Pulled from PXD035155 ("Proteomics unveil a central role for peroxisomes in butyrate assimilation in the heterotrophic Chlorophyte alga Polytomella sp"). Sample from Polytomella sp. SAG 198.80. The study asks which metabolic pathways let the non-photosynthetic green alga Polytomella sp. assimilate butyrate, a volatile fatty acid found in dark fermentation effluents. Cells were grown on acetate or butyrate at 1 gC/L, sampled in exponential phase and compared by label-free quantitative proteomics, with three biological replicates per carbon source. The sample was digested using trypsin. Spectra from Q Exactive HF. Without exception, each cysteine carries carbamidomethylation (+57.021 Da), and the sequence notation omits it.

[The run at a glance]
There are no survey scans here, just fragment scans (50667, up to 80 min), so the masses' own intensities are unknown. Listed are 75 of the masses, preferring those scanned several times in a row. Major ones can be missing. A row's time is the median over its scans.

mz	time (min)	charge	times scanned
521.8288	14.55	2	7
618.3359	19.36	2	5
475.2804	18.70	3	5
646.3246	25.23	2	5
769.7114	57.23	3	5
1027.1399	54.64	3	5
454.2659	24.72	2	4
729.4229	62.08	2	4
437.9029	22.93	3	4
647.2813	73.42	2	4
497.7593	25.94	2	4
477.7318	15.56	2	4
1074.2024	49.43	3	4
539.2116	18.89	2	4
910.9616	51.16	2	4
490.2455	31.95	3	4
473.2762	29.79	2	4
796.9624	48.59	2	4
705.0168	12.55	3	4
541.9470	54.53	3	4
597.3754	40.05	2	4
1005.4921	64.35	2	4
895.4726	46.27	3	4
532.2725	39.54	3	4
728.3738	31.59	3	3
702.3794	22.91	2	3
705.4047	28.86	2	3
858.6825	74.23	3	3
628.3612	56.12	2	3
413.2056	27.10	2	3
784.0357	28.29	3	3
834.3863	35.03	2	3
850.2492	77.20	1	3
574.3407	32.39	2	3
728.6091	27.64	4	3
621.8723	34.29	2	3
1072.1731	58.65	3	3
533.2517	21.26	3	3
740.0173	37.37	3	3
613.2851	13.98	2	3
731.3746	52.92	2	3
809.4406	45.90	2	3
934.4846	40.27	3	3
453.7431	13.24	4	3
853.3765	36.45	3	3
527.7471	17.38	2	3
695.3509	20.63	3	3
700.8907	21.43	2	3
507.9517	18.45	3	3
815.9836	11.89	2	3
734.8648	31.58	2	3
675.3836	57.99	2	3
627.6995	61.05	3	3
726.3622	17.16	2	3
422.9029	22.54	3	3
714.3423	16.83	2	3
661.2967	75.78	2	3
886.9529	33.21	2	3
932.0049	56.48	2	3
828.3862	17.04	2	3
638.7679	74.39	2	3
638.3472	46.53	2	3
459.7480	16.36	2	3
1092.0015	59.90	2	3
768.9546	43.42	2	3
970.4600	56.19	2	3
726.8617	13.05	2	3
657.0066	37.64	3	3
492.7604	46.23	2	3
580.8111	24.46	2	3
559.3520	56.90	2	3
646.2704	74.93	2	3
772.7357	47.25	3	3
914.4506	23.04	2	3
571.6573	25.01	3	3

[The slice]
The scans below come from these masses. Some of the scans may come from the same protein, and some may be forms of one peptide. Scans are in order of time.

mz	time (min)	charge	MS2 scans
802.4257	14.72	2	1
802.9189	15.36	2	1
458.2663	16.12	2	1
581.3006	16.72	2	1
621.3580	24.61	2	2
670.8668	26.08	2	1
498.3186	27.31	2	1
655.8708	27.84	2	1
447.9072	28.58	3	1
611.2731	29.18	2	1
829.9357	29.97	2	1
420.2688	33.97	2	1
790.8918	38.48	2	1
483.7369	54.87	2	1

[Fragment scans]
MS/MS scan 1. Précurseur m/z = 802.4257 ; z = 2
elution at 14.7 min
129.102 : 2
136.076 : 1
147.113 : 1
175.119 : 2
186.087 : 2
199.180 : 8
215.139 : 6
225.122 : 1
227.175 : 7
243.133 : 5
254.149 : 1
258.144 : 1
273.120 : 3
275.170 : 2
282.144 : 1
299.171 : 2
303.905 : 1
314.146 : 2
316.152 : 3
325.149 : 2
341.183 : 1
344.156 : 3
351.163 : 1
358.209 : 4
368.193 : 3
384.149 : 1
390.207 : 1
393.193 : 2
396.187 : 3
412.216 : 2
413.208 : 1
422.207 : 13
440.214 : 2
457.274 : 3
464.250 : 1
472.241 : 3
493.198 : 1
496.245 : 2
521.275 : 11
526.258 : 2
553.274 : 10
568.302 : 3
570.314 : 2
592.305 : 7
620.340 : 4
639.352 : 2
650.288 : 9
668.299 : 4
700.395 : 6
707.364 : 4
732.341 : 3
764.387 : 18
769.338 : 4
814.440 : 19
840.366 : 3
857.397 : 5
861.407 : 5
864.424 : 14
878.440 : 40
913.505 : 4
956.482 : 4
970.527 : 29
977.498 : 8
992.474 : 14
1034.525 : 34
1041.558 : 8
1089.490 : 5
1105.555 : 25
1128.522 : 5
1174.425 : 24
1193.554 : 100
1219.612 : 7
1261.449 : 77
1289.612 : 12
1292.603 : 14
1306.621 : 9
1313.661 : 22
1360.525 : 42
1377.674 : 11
Assignments:
ion	m/z
y1 +K	147.113
y2 +Q	275.170
y3 +M[+15.9949]	422.207
y4 +V	521.275
y5 +V	620.340
y6 +S	707.364
y7 +G	764.387
y8 +N	878.440
y9 +V	977.498
y10 +G	1034.525
y11 +A	1105.555
y11 2+	553.274
y12 +N	1219.612
y13 +S	1306.621
y14 +A	1377.674
b2 +LI	227.175
b6	570.314
y1-H2O	129.102
y2-NH3	258.144
y3-CH4SO	358.209
y4-CH4SO	457.274
y7-CH4SO	700.395
y8-CH4SO	814.440
y8-NH3	861.407
y9-CH4SO	913.505
y10-CH4SO	970.527
y11-CH4SO	1041.558
y13-NH3	1289.612
a2	199.180
internal ASN	273.120
internal ASNA	344.156
Best hit: LIASNAGVNGSVVM[+15.9949]QK
P(correct): 99%
Protein: Uncharacterized protein (PPAR00522_LOCUS17685, A0A7S0VJG3, Polytomella parva)

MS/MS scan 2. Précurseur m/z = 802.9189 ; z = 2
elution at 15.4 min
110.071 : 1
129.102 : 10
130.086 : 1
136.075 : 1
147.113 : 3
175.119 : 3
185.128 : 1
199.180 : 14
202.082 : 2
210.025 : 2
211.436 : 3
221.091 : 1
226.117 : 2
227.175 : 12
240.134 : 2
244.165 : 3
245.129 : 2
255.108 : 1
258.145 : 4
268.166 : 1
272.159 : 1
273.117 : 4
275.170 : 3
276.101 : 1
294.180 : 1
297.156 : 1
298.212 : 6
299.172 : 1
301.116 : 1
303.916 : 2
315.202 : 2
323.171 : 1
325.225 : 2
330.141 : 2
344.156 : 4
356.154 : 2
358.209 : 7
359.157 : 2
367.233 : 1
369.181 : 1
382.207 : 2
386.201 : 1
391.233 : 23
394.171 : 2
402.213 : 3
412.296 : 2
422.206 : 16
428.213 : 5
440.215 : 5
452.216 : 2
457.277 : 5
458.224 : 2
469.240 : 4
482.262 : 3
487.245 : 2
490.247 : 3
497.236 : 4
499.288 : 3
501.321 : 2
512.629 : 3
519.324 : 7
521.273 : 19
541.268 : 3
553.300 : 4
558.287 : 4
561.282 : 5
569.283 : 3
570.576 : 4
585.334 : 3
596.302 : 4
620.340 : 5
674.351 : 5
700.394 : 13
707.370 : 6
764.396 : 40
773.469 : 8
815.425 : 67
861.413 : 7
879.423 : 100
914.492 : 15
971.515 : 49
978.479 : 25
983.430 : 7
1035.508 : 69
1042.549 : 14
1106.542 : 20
Compared with scan 1, this peptide measures about 0.99 Da heavier. The peaks in common include scan 1's b2, y1, y2, y3, y4, y5, y6 and y7. Moved by the same mass: that scan's y8 to 879.423, y9 to 978.479, y10 to 1035.508, y11 to 1106.542.
Assignments:
ion	m/z
y1 +K	147.113
y2 +Q	275.170
y3 +M[+15.9949]	422.206
y4 +V	521.273
y5 +V	620.340
y6 +S	707.370
y7 +G	764.396
y8 +N[+0.9840]	879.423
y8 2+	440.215
y9 +V	978.479
y10 +G	1035.508
y11 +A	1106.542
b2 +LI	227.175
b3 +A	298.212
b5 +SN	499.288
y1-H2O	129.102
y1-NH3	130.086
y2-NH3	258.145
y3-CH4SO	358.209
y4-CH4SO	457.277
y7-CH4SO	700.394
y8-CH4SO	815.425
y8-H2O	861.413
y9-CH4SO	914.492
y10-CH4SO	971.515
y11-CH4SO	1042.549
b4-H2O	367.233
b5-NH3	482.262
b6-NH3	553.300
a2	199.180
internal IA	185.128
internal SN	202.082
internal ASN-H2O	255.108
internal IAS	272.159
internal ASN	273.117
internal M[+15.9949]Q	276.101
internal SNAG	330.141
internal ASNA	344.156
internal VN[+0.9840]GS	359.157
internal IASN	386.201
Best hit: LIASNAGVN[+0.9840]GSVVM[+15.9949]QK
P(correct): 99%
Protein: Uncharacterized protein (PPAR00522_LOCUS17685, A0A7S0VJG3, Polytomella parva)

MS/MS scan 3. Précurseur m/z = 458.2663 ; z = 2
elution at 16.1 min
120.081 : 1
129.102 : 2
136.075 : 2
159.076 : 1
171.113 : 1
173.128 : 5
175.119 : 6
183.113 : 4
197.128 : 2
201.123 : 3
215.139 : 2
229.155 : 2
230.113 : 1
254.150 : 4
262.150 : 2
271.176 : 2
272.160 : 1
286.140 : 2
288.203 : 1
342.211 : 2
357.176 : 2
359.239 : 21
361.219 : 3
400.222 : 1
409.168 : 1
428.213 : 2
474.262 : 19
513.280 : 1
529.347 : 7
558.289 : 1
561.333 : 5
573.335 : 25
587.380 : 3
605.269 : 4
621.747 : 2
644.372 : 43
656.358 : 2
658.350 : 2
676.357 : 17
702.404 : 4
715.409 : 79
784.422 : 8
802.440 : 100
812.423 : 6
Assignments:
ion	m/z
y1 +R	175.119
y2 +I	288.203
y3 +A	359.239
y4 +D	474.262
y5 +V	573.335
y6 +A	644.372
y7 +A	715.409
y8 +S	802.440
b2 +LS	201.123
b3 +A	272.160
y2-NH3	271.176
y3-NH3	342.211
y8-H2O	784.422
b2-H2O	183.113
b3-H2O	254.150
a2	173.128
internal SA	159.076
internal AV	171.113
internal SAA	230.113
internal AVD	286.140
internal AAVD	357.176
Best hit: LSAAVDAIR
P(correct): 99%
Protein: Uncharacterized protein (PPAR00522_LOCUS17685, A0A7S0VJG3, Polytomella parva)

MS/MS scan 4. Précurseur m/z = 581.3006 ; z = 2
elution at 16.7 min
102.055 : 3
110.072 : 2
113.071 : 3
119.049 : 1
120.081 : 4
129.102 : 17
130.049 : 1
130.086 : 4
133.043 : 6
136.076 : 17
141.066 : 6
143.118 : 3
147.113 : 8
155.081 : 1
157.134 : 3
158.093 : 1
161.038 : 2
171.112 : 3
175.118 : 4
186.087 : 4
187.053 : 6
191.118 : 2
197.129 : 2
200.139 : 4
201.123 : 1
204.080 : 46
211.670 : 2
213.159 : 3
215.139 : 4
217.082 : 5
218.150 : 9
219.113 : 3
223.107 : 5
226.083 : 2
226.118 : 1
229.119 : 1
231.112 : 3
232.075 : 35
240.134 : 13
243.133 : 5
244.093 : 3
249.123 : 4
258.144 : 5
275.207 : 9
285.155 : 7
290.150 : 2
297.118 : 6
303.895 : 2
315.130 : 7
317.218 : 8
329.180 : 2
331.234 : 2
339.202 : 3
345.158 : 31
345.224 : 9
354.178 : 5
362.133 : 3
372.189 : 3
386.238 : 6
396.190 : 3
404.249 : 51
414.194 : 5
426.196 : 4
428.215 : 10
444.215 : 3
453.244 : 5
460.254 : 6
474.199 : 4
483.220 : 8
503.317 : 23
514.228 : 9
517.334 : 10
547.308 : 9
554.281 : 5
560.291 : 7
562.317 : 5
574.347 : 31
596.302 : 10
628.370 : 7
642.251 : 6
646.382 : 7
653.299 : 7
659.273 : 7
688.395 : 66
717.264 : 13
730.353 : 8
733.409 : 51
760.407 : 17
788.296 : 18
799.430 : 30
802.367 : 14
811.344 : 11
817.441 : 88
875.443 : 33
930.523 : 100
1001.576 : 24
Assignments:
ion	m/z
y1 +K	147.113
y2 +A	218.150
y3 +V	317.218
y4 +S	404.249
y5 +V	503.317
y6 +A	574.347
y7 +N	688.395
y8 +E	817.441
y9 +L	930.523
b2 +CA	232.075
b3 +L	345.158
b4 +E	474.199
b6 +NA	659.273
y1-H2O	129.102
y1-NH3	130.086
y2-H2O	200.139
y2-NH3	201.123
y4-H2O	386.238
y8-H2O	799.430
b6-NH3	642.251
a1	133.043
a2	204.080
internal AV-CO	143.118
internal NA-CO	158.093
internal AV	171.112
internal NA	186.087
internal LE-CO	215.139
internal EN-H2O	226.083
internal AVS-H2O	240.134
internal LE	243.133
internal EN	244.093
internal AVS	258.144
internal NAV	285.155
internal ENA-H2O	297.118
internal ENA	315.130
internal NAVS	372.189
internal ENAV	414.194
internal ALEN	428.215
imm(E)	102.055
Best hit: CALENAVSVAK
P(correct): 99%
Protein: Uncharacterized protein (PPAR00522_LOCUS17685, A0A7S0VJG3, Polytomella parva)

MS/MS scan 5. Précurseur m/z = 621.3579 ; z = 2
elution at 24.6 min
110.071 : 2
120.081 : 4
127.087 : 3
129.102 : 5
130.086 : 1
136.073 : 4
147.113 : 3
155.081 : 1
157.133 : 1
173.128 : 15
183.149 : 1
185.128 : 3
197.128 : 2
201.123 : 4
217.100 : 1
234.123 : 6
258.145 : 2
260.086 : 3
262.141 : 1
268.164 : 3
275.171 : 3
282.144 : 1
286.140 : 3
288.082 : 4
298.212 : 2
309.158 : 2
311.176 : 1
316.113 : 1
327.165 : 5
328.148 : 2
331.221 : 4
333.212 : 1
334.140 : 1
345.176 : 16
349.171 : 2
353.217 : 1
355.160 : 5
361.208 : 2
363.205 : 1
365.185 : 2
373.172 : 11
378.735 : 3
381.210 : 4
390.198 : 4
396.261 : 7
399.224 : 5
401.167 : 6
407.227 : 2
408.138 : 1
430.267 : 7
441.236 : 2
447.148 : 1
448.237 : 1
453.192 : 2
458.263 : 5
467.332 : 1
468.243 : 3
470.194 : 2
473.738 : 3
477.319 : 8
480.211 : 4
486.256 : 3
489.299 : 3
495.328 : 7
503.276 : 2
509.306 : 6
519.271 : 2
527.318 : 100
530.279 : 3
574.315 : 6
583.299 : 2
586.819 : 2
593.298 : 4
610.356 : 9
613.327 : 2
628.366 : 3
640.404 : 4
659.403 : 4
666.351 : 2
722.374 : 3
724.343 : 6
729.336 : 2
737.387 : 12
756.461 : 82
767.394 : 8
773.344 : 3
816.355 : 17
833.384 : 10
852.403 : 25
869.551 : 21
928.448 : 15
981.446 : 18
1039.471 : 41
Assignments:
ion	m/z
y1 +K	147.113
y3 +SV	333.212
y4 +P	430.267
y5 +P	527.318
y6 +I	640.404
b2 +TV	201.123
b4 +N[+0.9840]G	373.172
y1-H2O	129.102
y1-NH3	130.086
y5-H2O	509.306
b4-H2O	355.160
a2	173.128
a4	345.176
internal PPS	282.144
internal GDL	286.140
internal N[+0.9840]GD	288.082
internal PPSV	381.210
internal GDLI	399.224
internal N[+0.9840]GDL	401.167
Best hit: TVN[+0.9840]GDLIPPSVK as its M+1 isotope
P(correct): 75%
Runners-up: TVNGDLIPPSVK as its M+2 isotope (15%)
Protein: Protein groES (PPAR00522_LOCUS13549, A0A7S0V5Z7, Polytomella parva)

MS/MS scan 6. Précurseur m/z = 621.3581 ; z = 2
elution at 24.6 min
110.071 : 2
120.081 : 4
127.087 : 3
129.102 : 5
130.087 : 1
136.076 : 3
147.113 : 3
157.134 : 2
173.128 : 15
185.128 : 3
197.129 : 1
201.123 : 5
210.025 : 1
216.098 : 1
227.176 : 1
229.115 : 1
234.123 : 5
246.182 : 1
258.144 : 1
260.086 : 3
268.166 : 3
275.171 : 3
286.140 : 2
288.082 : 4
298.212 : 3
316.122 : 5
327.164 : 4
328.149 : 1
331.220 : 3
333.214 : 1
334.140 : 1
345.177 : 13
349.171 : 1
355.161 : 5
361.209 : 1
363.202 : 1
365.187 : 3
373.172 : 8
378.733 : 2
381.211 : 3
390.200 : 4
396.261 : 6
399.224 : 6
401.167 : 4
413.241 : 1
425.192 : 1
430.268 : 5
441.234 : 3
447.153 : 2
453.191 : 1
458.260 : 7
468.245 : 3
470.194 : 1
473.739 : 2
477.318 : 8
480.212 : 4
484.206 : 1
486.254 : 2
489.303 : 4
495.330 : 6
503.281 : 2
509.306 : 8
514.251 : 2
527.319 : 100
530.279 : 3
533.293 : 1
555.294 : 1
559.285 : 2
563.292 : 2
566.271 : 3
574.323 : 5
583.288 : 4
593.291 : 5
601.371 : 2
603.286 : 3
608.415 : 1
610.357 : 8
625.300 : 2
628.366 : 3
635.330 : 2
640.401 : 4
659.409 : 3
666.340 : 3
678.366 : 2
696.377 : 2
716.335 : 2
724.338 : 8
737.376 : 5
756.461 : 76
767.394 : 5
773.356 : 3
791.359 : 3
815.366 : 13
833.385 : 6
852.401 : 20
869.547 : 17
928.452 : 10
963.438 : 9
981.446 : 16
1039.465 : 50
Assignments:
ion	m/z
y1 +K	147.113
y2 +V	246.182
y3 +S	333.214
y4 +P	430.268
y5 +P	527.319
y6 +I	640.401
b2 +TV	201.123
b4 +N[+0.9840]G	373.172
y1-H2O	129.102
y1-NH3	130.087
y4-NH3	413.241
y5-H2O	509.306
b4-H2O	355.161
b5-H2O	470.194
a2	173.128
a4	345.177
internal GDL	286.140
internal N[+0.9840]GD	288.082
internal PPSV	381.211
internal GDLI	399.224
internal N[+0.9840]GDL	401.167
Best hit: TVN[+0.9840]GDLIPPSVK as its M+1 isotope
P(correct): 80%
Runners-up: TVNGDLIPPSVK as its M+2 isotope (10%)
Protein: Protein groES (PPAR00522_LOCUS13549, A0A7S0V5Z7, Polytomella parva)

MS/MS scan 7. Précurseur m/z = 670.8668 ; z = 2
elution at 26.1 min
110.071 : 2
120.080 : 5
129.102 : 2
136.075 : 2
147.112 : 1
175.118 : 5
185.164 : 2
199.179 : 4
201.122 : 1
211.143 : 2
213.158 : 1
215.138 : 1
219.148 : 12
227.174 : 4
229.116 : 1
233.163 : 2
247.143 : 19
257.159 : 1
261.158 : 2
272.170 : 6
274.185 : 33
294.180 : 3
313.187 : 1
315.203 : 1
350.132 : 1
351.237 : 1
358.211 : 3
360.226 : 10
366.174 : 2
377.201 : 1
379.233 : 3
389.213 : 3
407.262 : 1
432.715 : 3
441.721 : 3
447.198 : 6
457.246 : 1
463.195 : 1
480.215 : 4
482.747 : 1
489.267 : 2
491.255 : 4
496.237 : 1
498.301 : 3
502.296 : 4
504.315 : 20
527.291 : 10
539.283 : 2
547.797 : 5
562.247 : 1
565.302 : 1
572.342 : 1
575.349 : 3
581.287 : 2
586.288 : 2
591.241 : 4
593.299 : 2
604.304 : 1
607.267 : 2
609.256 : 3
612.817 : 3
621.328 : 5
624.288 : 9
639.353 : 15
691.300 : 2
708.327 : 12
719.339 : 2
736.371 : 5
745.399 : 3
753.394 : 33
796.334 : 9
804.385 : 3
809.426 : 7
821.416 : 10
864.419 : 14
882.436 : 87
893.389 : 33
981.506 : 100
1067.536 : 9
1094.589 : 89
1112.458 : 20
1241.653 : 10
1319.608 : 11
Assignments:
ion	m/z
y1 +R	175.118
y2 +V	274.185
y3 +D	389.213
y4 +L	502.296
y5 +H	639.353
y6 +N	753.394
y6 2+	377.201
y7 +E	882.436
y7 2+	441.721
y8 +V	981.506
y8 2+	491.255
y9 +L	1094.589
y9 2+	547.797
y10 +F	1241.653
y10 2+	621.328
b2 +VF	247.143
b3 +L	360.226
b9	1067.536
y2-NH3	257.159
y6-NH3	736.371
y7-H2O	864.419
y7-H2O 2+	432.715
y8-NH3 2+	482.747
y9-NH3 2+	539.283
y10-NH3 2+	612.817
a2	219.148
internal LV-CO	185.164
internal VE-CO	201.122
internal LV	213.158
internal VE	229.116
internal FL-CO	233.163
internal FL	261.158
internal HLD	366.174
internal VENH	480.215
internal FLVE	489.267
imm(H)	110.071
imm(F)	120.080
Best hit: VFLVENHLDVR
P(correct): 99%
Protein: Uncharacterized protein (PPAR00522_LOCUS380, A0A7S0UM43, Polytomella parva)

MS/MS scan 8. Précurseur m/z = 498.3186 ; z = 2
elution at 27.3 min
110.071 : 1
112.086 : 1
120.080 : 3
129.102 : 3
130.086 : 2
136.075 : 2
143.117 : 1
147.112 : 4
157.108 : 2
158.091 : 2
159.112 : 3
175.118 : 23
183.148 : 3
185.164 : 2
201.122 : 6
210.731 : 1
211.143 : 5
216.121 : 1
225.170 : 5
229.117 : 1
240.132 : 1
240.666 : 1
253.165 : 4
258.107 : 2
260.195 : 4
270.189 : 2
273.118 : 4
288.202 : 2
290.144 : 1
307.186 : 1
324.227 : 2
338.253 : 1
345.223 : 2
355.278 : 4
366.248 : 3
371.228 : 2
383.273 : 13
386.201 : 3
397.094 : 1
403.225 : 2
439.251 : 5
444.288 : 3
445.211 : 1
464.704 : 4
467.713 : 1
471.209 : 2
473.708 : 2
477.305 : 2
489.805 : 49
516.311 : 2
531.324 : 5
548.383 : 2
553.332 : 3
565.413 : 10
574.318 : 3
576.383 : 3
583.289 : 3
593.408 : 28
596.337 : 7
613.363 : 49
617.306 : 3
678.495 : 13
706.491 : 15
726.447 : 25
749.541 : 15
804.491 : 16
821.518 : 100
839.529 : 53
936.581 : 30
Assignments:
ion	m/z
y1 +R	175.118
y2 +D	290.144
y3 +L	403.225
y4 +L	516.311
y5 +P	613.363
y5 2+	307.186
y6 +I	726.447
y7 +L	839.529
b2 +RL	270.189
b3 +I	383.273
b4 2+ +P	240.666
b5 +L	593.408
b6 +L	706.491
b7 +D	821.518
y1-H2O	157.108
y1-NH3	158.091
y2-NH3	273.118
y3-NH3	386.201
y5-NH3	596.337
b2-NH3	253.165
b3-NH3	366.248
b5-NH3	576.383
b5-H2O 2+	288.202
b7-NH3	804.491
a3	355.278
a5	565.413
a6	678.495
prec-NH3 2+	489.805
internal IP-CO	183.148
internal LD-CO	201.122
internal IP	211.143
internal LD	229.117
internal LIP	324.227
internal PLLD	439.251
imm(R-NH3)	112.086
Best hit: RLIPLLDR
P(correct): 99%
Protein: Protein groES (PPAR00522_LOCUS13549, A0A7S0V5Z7, Polytomella parva)

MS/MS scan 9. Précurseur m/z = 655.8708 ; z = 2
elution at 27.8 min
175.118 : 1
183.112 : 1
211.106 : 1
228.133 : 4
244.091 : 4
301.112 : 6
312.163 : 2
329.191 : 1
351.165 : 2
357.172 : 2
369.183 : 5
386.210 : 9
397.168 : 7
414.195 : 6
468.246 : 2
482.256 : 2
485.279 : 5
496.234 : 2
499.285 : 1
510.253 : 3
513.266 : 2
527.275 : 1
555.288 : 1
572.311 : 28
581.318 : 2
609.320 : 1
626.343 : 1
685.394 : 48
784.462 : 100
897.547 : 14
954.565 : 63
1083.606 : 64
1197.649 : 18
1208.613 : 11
Assignments:
ion	m/z
y1 +R	175.118
y3 +PG	329.191
y4 +G	386.210
y5 +V	485.279
y6 +S	572.311
y7 +I	685.394
y8 +V	784.462
y9 +I	897.547
y10 +G	954.565
y11 +E	1083.606
y12 +N	1197.649
b2 +IN	228.133
b3 +E	357.172
b4 +G	414.195
b5 +I	527.275
b6 +V	626.343
y3-NH3	312.163
y4-NH3	369.183
y6-NH3	555.288
b2-NH3	211.106
b4-NH3	397.168
b5-NH3	510.253
b6-NH3	609.320
a5	499.285
internal NE	244.091
internal NEG	301.112
Best hit: INEGIVISVGPGR
P(correct): 99%
Protein: Protein groES (PPAR00522_LOCUS13549, A0A7S0V5Z7, Polytomella parva)

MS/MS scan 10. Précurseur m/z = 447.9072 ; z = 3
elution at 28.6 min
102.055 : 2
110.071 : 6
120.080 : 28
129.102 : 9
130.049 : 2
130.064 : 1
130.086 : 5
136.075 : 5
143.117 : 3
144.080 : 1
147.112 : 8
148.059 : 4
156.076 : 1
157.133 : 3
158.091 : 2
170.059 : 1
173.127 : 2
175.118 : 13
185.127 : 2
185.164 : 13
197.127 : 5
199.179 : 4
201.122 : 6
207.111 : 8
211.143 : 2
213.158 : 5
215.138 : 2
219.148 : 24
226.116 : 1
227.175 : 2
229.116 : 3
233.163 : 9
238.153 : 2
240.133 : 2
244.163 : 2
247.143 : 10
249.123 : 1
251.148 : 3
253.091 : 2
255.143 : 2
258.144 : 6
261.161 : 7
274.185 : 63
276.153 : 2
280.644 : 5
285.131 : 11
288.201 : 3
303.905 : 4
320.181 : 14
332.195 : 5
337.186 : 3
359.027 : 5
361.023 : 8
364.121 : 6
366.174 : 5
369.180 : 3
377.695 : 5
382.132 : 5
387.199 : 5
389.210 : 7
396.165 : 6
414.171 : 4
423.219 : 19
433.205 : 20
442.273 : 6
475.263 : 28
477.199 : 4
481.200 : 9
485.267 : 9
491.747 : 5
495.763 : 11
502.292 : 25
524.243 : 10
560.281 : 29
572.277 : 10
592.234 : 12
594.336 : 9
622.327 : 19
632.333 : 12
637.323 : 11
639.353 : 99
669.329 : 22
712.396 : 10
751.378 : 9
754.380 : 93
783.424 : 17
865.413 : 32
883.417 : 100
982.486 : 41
Relative to scan 7, this peptide measures about 0.98 Da heavier. The peaks in common include that scan's b2, y1, y2, y3, y4 and y5. Moved by the same mass, divided by the ion's charge: that scan's y6 to 754.380, y6 2+ to 377.695, y7 to 883.417, y8 to 982.486, y8 2+ to 491.747.
Assignments:
ion	m/z
y1 +R	175.118
y2 +V	274.185
y3 +D	389.210
y4 +L	502.292
y5 +H	639.353
y5 2+	320.181
y6 +N[+0.9840]	754.380
y6 2+	377.695
y7 +E	883.417
y8 +V	982.486
y8 2+	491.747
b2 +VF	247.143
y1-NH3	158.091
y4-NH3	485.267
y5-NH3	622.327
y6-NH3 2+	369.180
y7-H2O	865.413
y7-H2O 2+	433.205
a2	219.148
internal LV-CO	185.164
internal VE-CO	201.122
internal LV	213.158
internal VE	229.116
internal HL	251.148
internal N[+0.9840]H	253.091
internal EN[+0.9840]H-H2O	364.121
internal N[+0.9840]HL	366.174
internal EN[+0.9840]H	382.132
internal VEN[+0.9840]H	481.200
imm(E)	102.055
imm(H)	110.071
imm(F)	120.080
Best hit: VFLVEN[+0.9840]HLDVR
P(correct): 99%
Protein: Uncharacterized protein (PPAR00522_LOCUS380, A0A7S0UM43, Polytomella parva)

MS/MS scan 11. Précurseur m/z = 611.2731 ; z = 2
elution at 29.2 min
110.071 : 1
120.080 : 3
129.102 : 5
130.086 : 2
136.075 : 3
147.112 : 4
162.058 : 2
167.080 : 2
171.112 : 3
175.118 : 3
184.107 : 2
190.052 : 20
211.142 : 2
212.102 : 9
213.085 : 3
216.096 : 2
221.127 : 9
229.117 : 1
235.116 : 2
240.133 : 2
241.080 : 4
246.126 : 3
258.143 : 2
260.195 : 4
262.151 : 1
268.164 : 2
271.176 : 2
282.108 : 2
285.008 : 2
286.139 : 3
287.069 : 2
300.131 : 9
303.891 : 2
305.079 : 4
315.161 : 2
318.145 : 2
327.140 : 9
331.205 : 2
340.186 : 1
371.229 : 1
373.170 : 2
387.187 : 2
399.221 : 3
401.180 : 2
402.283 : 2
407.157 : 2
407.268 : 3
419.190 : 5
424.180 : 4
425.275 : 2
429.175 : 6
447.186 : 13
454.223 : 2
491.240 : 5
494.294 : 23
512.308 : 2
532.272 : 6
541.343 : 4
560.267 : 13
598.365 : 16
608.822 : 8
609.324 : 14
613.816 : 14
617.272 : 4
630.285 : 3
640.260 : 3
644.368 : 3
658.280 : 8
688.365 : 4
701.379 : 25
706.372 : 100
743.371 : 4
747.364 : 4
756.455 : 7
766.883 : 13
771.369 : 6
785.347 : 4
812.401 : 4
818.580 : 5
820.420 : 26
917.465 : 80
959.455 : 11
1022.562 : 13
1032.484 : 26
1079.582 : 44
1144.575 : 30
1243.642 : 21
Assignments:
ion	m/z
y1 +K	147.112
y2 +I	260.195
y3 +F	407.268
y4 +S	494.294
y5 +D	609.324
y6 +P	706.372
y7 +N	820.420
y8 +P	917.465
b1 +[+42.0106]-M[+15.9949]	190.052
b2 +D	305.079
y1-H2O	129.102
y1-NH3	130.086
y6-H2O	688.365
b2-CH4SO	241.080
b2-H2O	287.069
a1	162.058
internal PN-CO	184.107
internal PN	212.102
internal DP	213.085
internal DPNP	424.180
internal PDSF	447.186
internal PDSFI	560.267
internal PNPDSF	658.280
imm(F)	120.080
Best hit: [+42.0106]-M[+15.9949]DPNPDSFIK
P(correct): 99%
Protein: Uncharacterized protein (PPAR00522_LOCUS380, A0A7S0UM43, Polytomella parva)

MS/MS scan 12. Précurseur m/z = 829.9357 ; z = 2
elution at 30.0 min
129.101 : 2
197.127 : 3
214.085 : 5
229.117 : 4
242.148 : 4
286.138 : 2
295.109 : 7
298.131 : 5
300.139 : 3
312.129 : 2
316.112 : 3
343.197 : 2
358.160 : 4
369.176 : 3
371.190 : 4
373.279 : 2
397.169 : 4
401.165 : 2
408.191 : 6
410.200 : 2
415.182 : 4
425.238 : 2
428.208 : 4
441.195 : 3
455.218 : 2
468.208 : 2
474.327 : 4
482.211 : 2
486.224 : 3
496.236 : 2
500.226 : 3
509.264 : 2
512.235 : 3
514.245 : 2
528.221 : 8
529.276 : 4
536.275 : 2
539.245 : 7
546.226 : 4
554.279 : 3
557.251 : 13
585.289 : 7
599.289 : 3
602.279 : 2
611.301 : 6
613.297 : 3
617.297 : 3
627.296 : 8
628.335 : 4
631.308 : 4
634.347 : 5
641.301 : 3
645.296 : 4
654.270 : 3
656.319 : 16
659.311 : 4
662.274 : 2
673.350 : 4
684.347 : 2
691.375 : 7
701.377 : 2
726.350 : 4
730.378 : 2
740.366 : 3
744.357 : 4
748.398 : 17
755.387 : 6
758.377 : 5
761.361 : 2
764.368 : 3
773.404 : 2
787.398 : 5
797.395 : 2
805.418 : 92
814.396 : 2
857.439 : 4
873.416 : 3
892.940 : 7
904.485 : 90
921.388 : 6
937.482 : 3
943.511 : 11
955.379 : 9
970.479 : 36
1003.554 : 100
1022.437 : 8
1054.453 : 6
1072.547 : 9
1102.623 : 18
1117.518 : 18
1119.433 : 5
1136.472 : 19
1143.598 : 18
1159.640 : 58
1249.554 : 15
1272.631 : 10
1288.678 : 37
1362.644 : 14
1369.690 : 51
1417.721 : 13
Assignments:
ion	m/z
y3 +LLK	373.279
y4 +T	474.327
y6 +GC	691.375
y7 +G	748.398
y8 +G	805.418
y9 +V	904.485
y10 +V	1003.554
y11 +V	1102.623
y12 +G	1159.640
y13 +E	1288.678
y14 +E	1417.721
b3 +AAV	242.148
b4 +E	371.190
b5 +E	500.226
b6 +G	557.251
b7 +V	656.319
b8 +V	755.387
y1-H2O	129.101
y7-H2O	730.378
b6-H2O	539.245
a4	343.197
internal VE	229.117
internal EGV	286.138
internal EEG	316.112
internal VEE	358.160
internal VEEG	415.182
Best hit: AAVEEGVVVGGGCTLLK
P(correct): 99%
Protein: Uncharacterized protein (PPAR00522_LOCUS17685, A0A7S0VJG3, Polytomella parva)

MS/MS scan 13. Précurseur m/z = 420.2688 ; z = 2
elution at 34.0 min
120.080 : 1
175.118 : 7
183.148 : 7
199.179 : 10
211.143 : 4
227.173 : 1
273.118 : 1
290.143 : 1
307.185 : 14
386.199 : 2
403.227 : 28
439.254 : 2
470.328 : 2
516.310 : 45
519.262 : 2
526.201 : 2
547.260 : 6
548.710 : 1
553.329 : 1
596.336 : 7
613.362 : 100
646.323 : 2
Relative to scan 8, the neutral mass is about 156.10 Da lighter. Recurring here: that scan's y1, y2, y3, y4, y5 and y5 2+. Shifted by that mass: scan 8's b3 to 227.173 (b2 here).
Assignments:
ion	m/z
y1 +R	175.118
y2 +D	290.143
y3 +L	403.227
y4 +L	516.310
y5 +P	613.362
y5 2+	307.185
b2 +LI	227.173
y2-NH3	273.118
y3-NH3	386.199
y5-NH3	596.336
a2	199.179
internal IP-CO	183.148
internal IP	211.143
internal PLLD	439.254
Best hit: LIPLLDR
P(correct): 99%
Protein: Protein groES (PPAR00522_LOCUS13549, A0A7S0V5Z7, Polytomella parva)

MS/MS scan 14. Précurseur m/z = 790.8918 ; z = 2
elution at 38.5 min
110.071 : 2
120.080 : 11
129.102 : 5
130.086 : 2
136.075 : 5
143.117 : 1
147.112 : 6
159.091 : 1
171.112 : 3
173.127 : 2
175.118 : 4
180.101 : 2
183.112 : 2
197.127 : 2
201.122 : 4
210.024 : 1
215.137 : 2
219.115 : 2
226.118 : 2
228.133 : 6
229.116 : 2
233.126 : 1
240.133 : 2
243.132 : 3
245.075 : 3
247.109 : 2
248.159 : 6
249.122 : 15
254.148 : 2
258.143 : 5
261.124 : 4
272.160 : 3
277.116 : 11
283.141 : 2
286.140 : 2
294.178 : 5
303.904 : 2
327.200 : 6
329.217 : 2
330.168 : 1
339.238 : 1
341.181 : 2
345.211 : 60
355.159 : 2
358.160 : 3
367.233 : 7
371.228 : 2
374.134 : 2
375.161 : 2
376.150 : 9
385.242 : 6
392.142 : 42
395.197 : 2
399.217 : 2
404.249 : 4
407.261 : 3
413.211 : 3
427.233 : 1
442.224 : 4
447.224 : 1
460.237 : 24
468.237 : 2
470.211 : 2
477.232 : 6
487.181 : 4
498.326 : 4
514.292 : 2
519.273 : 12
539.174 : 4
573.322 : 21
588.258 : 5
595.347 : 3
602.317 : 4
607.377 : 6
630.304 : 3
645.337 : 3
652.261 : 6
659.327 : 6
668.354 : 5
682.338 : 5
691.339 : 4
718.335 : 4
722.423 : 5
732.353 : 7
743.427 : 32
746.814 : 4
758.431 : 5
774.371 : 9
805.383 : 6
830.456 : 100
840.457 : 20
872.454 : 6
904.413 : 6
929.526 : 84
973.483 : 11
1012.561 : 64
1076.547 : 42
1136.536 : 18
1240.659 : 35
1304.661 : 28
Assignments:
ion	m/z
y1 +K	147.112
y2 +T	248.159
y3 +P	345.211
y4 +D	460.237
y5 +I	573.322
y7 +GI	743.427
y8 +S	830.456
y9 +V	929.526
y12 +DLM[+15.9949]	1304.661
b2 +FE	277.116
b3 +D	392.142
b5 +LM[+15.9949]	652.261
y1-H2O	129.102
y1-NH3	130.086
y3-H2O	327.200
y4-H2O	442.224
y10-CH4SO	1012.561
b3-H2O	374.134
a2	249.122
internal GI-CO	143.117
internal GI	171.112
internal DL-CO	201.122
internal M[+15.9949]V-CO	219.115
internal DL	229.116
internal SGI-H2O	240.133
internal ED	245.075
internal M[+15.9949]V	247.109
internal SGI	258.143
internal LM[+15.9949]	261.124
internal EDL	358.160
internal SGII	371.228
internal DLM[+15.9949]	376.150
internal LM[+15.9949]VS	447.224
imm(F)	120.080
Best hit: FEDLM[+15.9949]VSGIIDPTK
P(correct): 99%
Protein: Uncharacterized protein (PPAR00522_LOCUS17685, A0A7S0VJG3, Polytomella parva)

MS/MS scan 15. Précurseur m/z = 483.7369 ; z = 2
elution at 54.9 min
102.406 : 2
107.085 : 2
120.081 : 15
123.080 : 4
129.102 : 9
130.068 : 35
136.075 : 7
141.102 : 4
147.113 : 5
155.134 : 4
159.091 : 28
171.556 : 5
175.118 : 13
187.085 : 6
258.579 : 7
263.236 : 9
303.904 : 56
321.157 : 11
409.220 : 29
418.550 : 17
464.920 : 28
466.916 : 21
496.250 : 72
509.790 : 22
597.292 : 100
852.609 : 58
Assignments: no assignments
Best hit: no confident match

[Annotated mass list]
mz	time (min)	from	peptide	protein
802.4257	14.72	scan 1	LIASNAGVNGSVVM[+15.9949]QK	Uncharacterized protein (A0A7S0VJG3)
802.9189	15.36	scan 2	LIASNAGVN[+0.9840]GSVVM[+15.9949]QK	Uncharacterized protein (A0A7S0VJG3)
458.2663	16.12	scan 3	LSAAVDAIR	Uncharacterized protein (A0A7S0VJG3)
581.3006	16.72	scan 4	CALENAVSVAK	Uncharacterized protein (A0A7S0VJG3)
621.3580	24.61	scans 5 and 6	TVN[+0.9840]GDLIPPSVK as its M+1 isotope (uncertain)	Protein groES (A0A7S0V5Z7)
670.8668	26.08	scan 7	VFLVENHLDVR	Uncharacterized protein (A0A7S0UM43)
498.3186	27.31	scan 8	RLIPLLDR	Protein groES (A0A7S0V5Z7)
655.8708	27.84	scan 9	INEGIVISVGPGR	Protein groES (A0A7S0V5Z7)
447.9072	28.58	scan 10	VFLVEN[+0.9840]HLDVR	Uncharacterized protein (A0A7S0UM43)
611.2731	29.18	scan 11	[+42.0106]-M[+15.9949]DPNPDSFIK	Uncharacterized protein (A0A7S0UM43)
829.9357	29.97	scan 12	AAVEEGVVVGGGCTLLK	Uncharacterized protein (A0A7S0VJG3)
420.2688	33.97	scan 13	LIPLLDR	Protein groES (A0A7S0V5Z7)
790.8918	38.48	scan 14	FEDLM[+15.9949]VSGIIDPTK	Uncharacterized protein (A0A7S0VJG3)
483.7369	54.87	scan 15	no label	-

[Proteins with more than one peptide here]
- Scans 1, 2, 3, 4, 12 and 14: 5 peptides of Uncharacterized protein (PPAR00522_LOCUS17685, A0A7S0VJG3, Polytomella parva). These scans cover residues 440-465, 490-505, 524-537 and 541-551 of its 585 residues.
- Scans 5, 6, 8, 9 and 13: 4 peptides of Protein groES (PPAR00522_LOCUS13549, A0A7S0V5Z7, Polytomella parva). These scans cover residues 4-11, 37-49 and 51-62 of its 98 residues.
- Scans 7, 10 and 11: 2 peptides of Uncharacterized protein (PPAR00522_LOCUS380, A0A7S0UM43, Polytomella parva). These scans cover residues 1-10 and 149-159 of its 215 residues.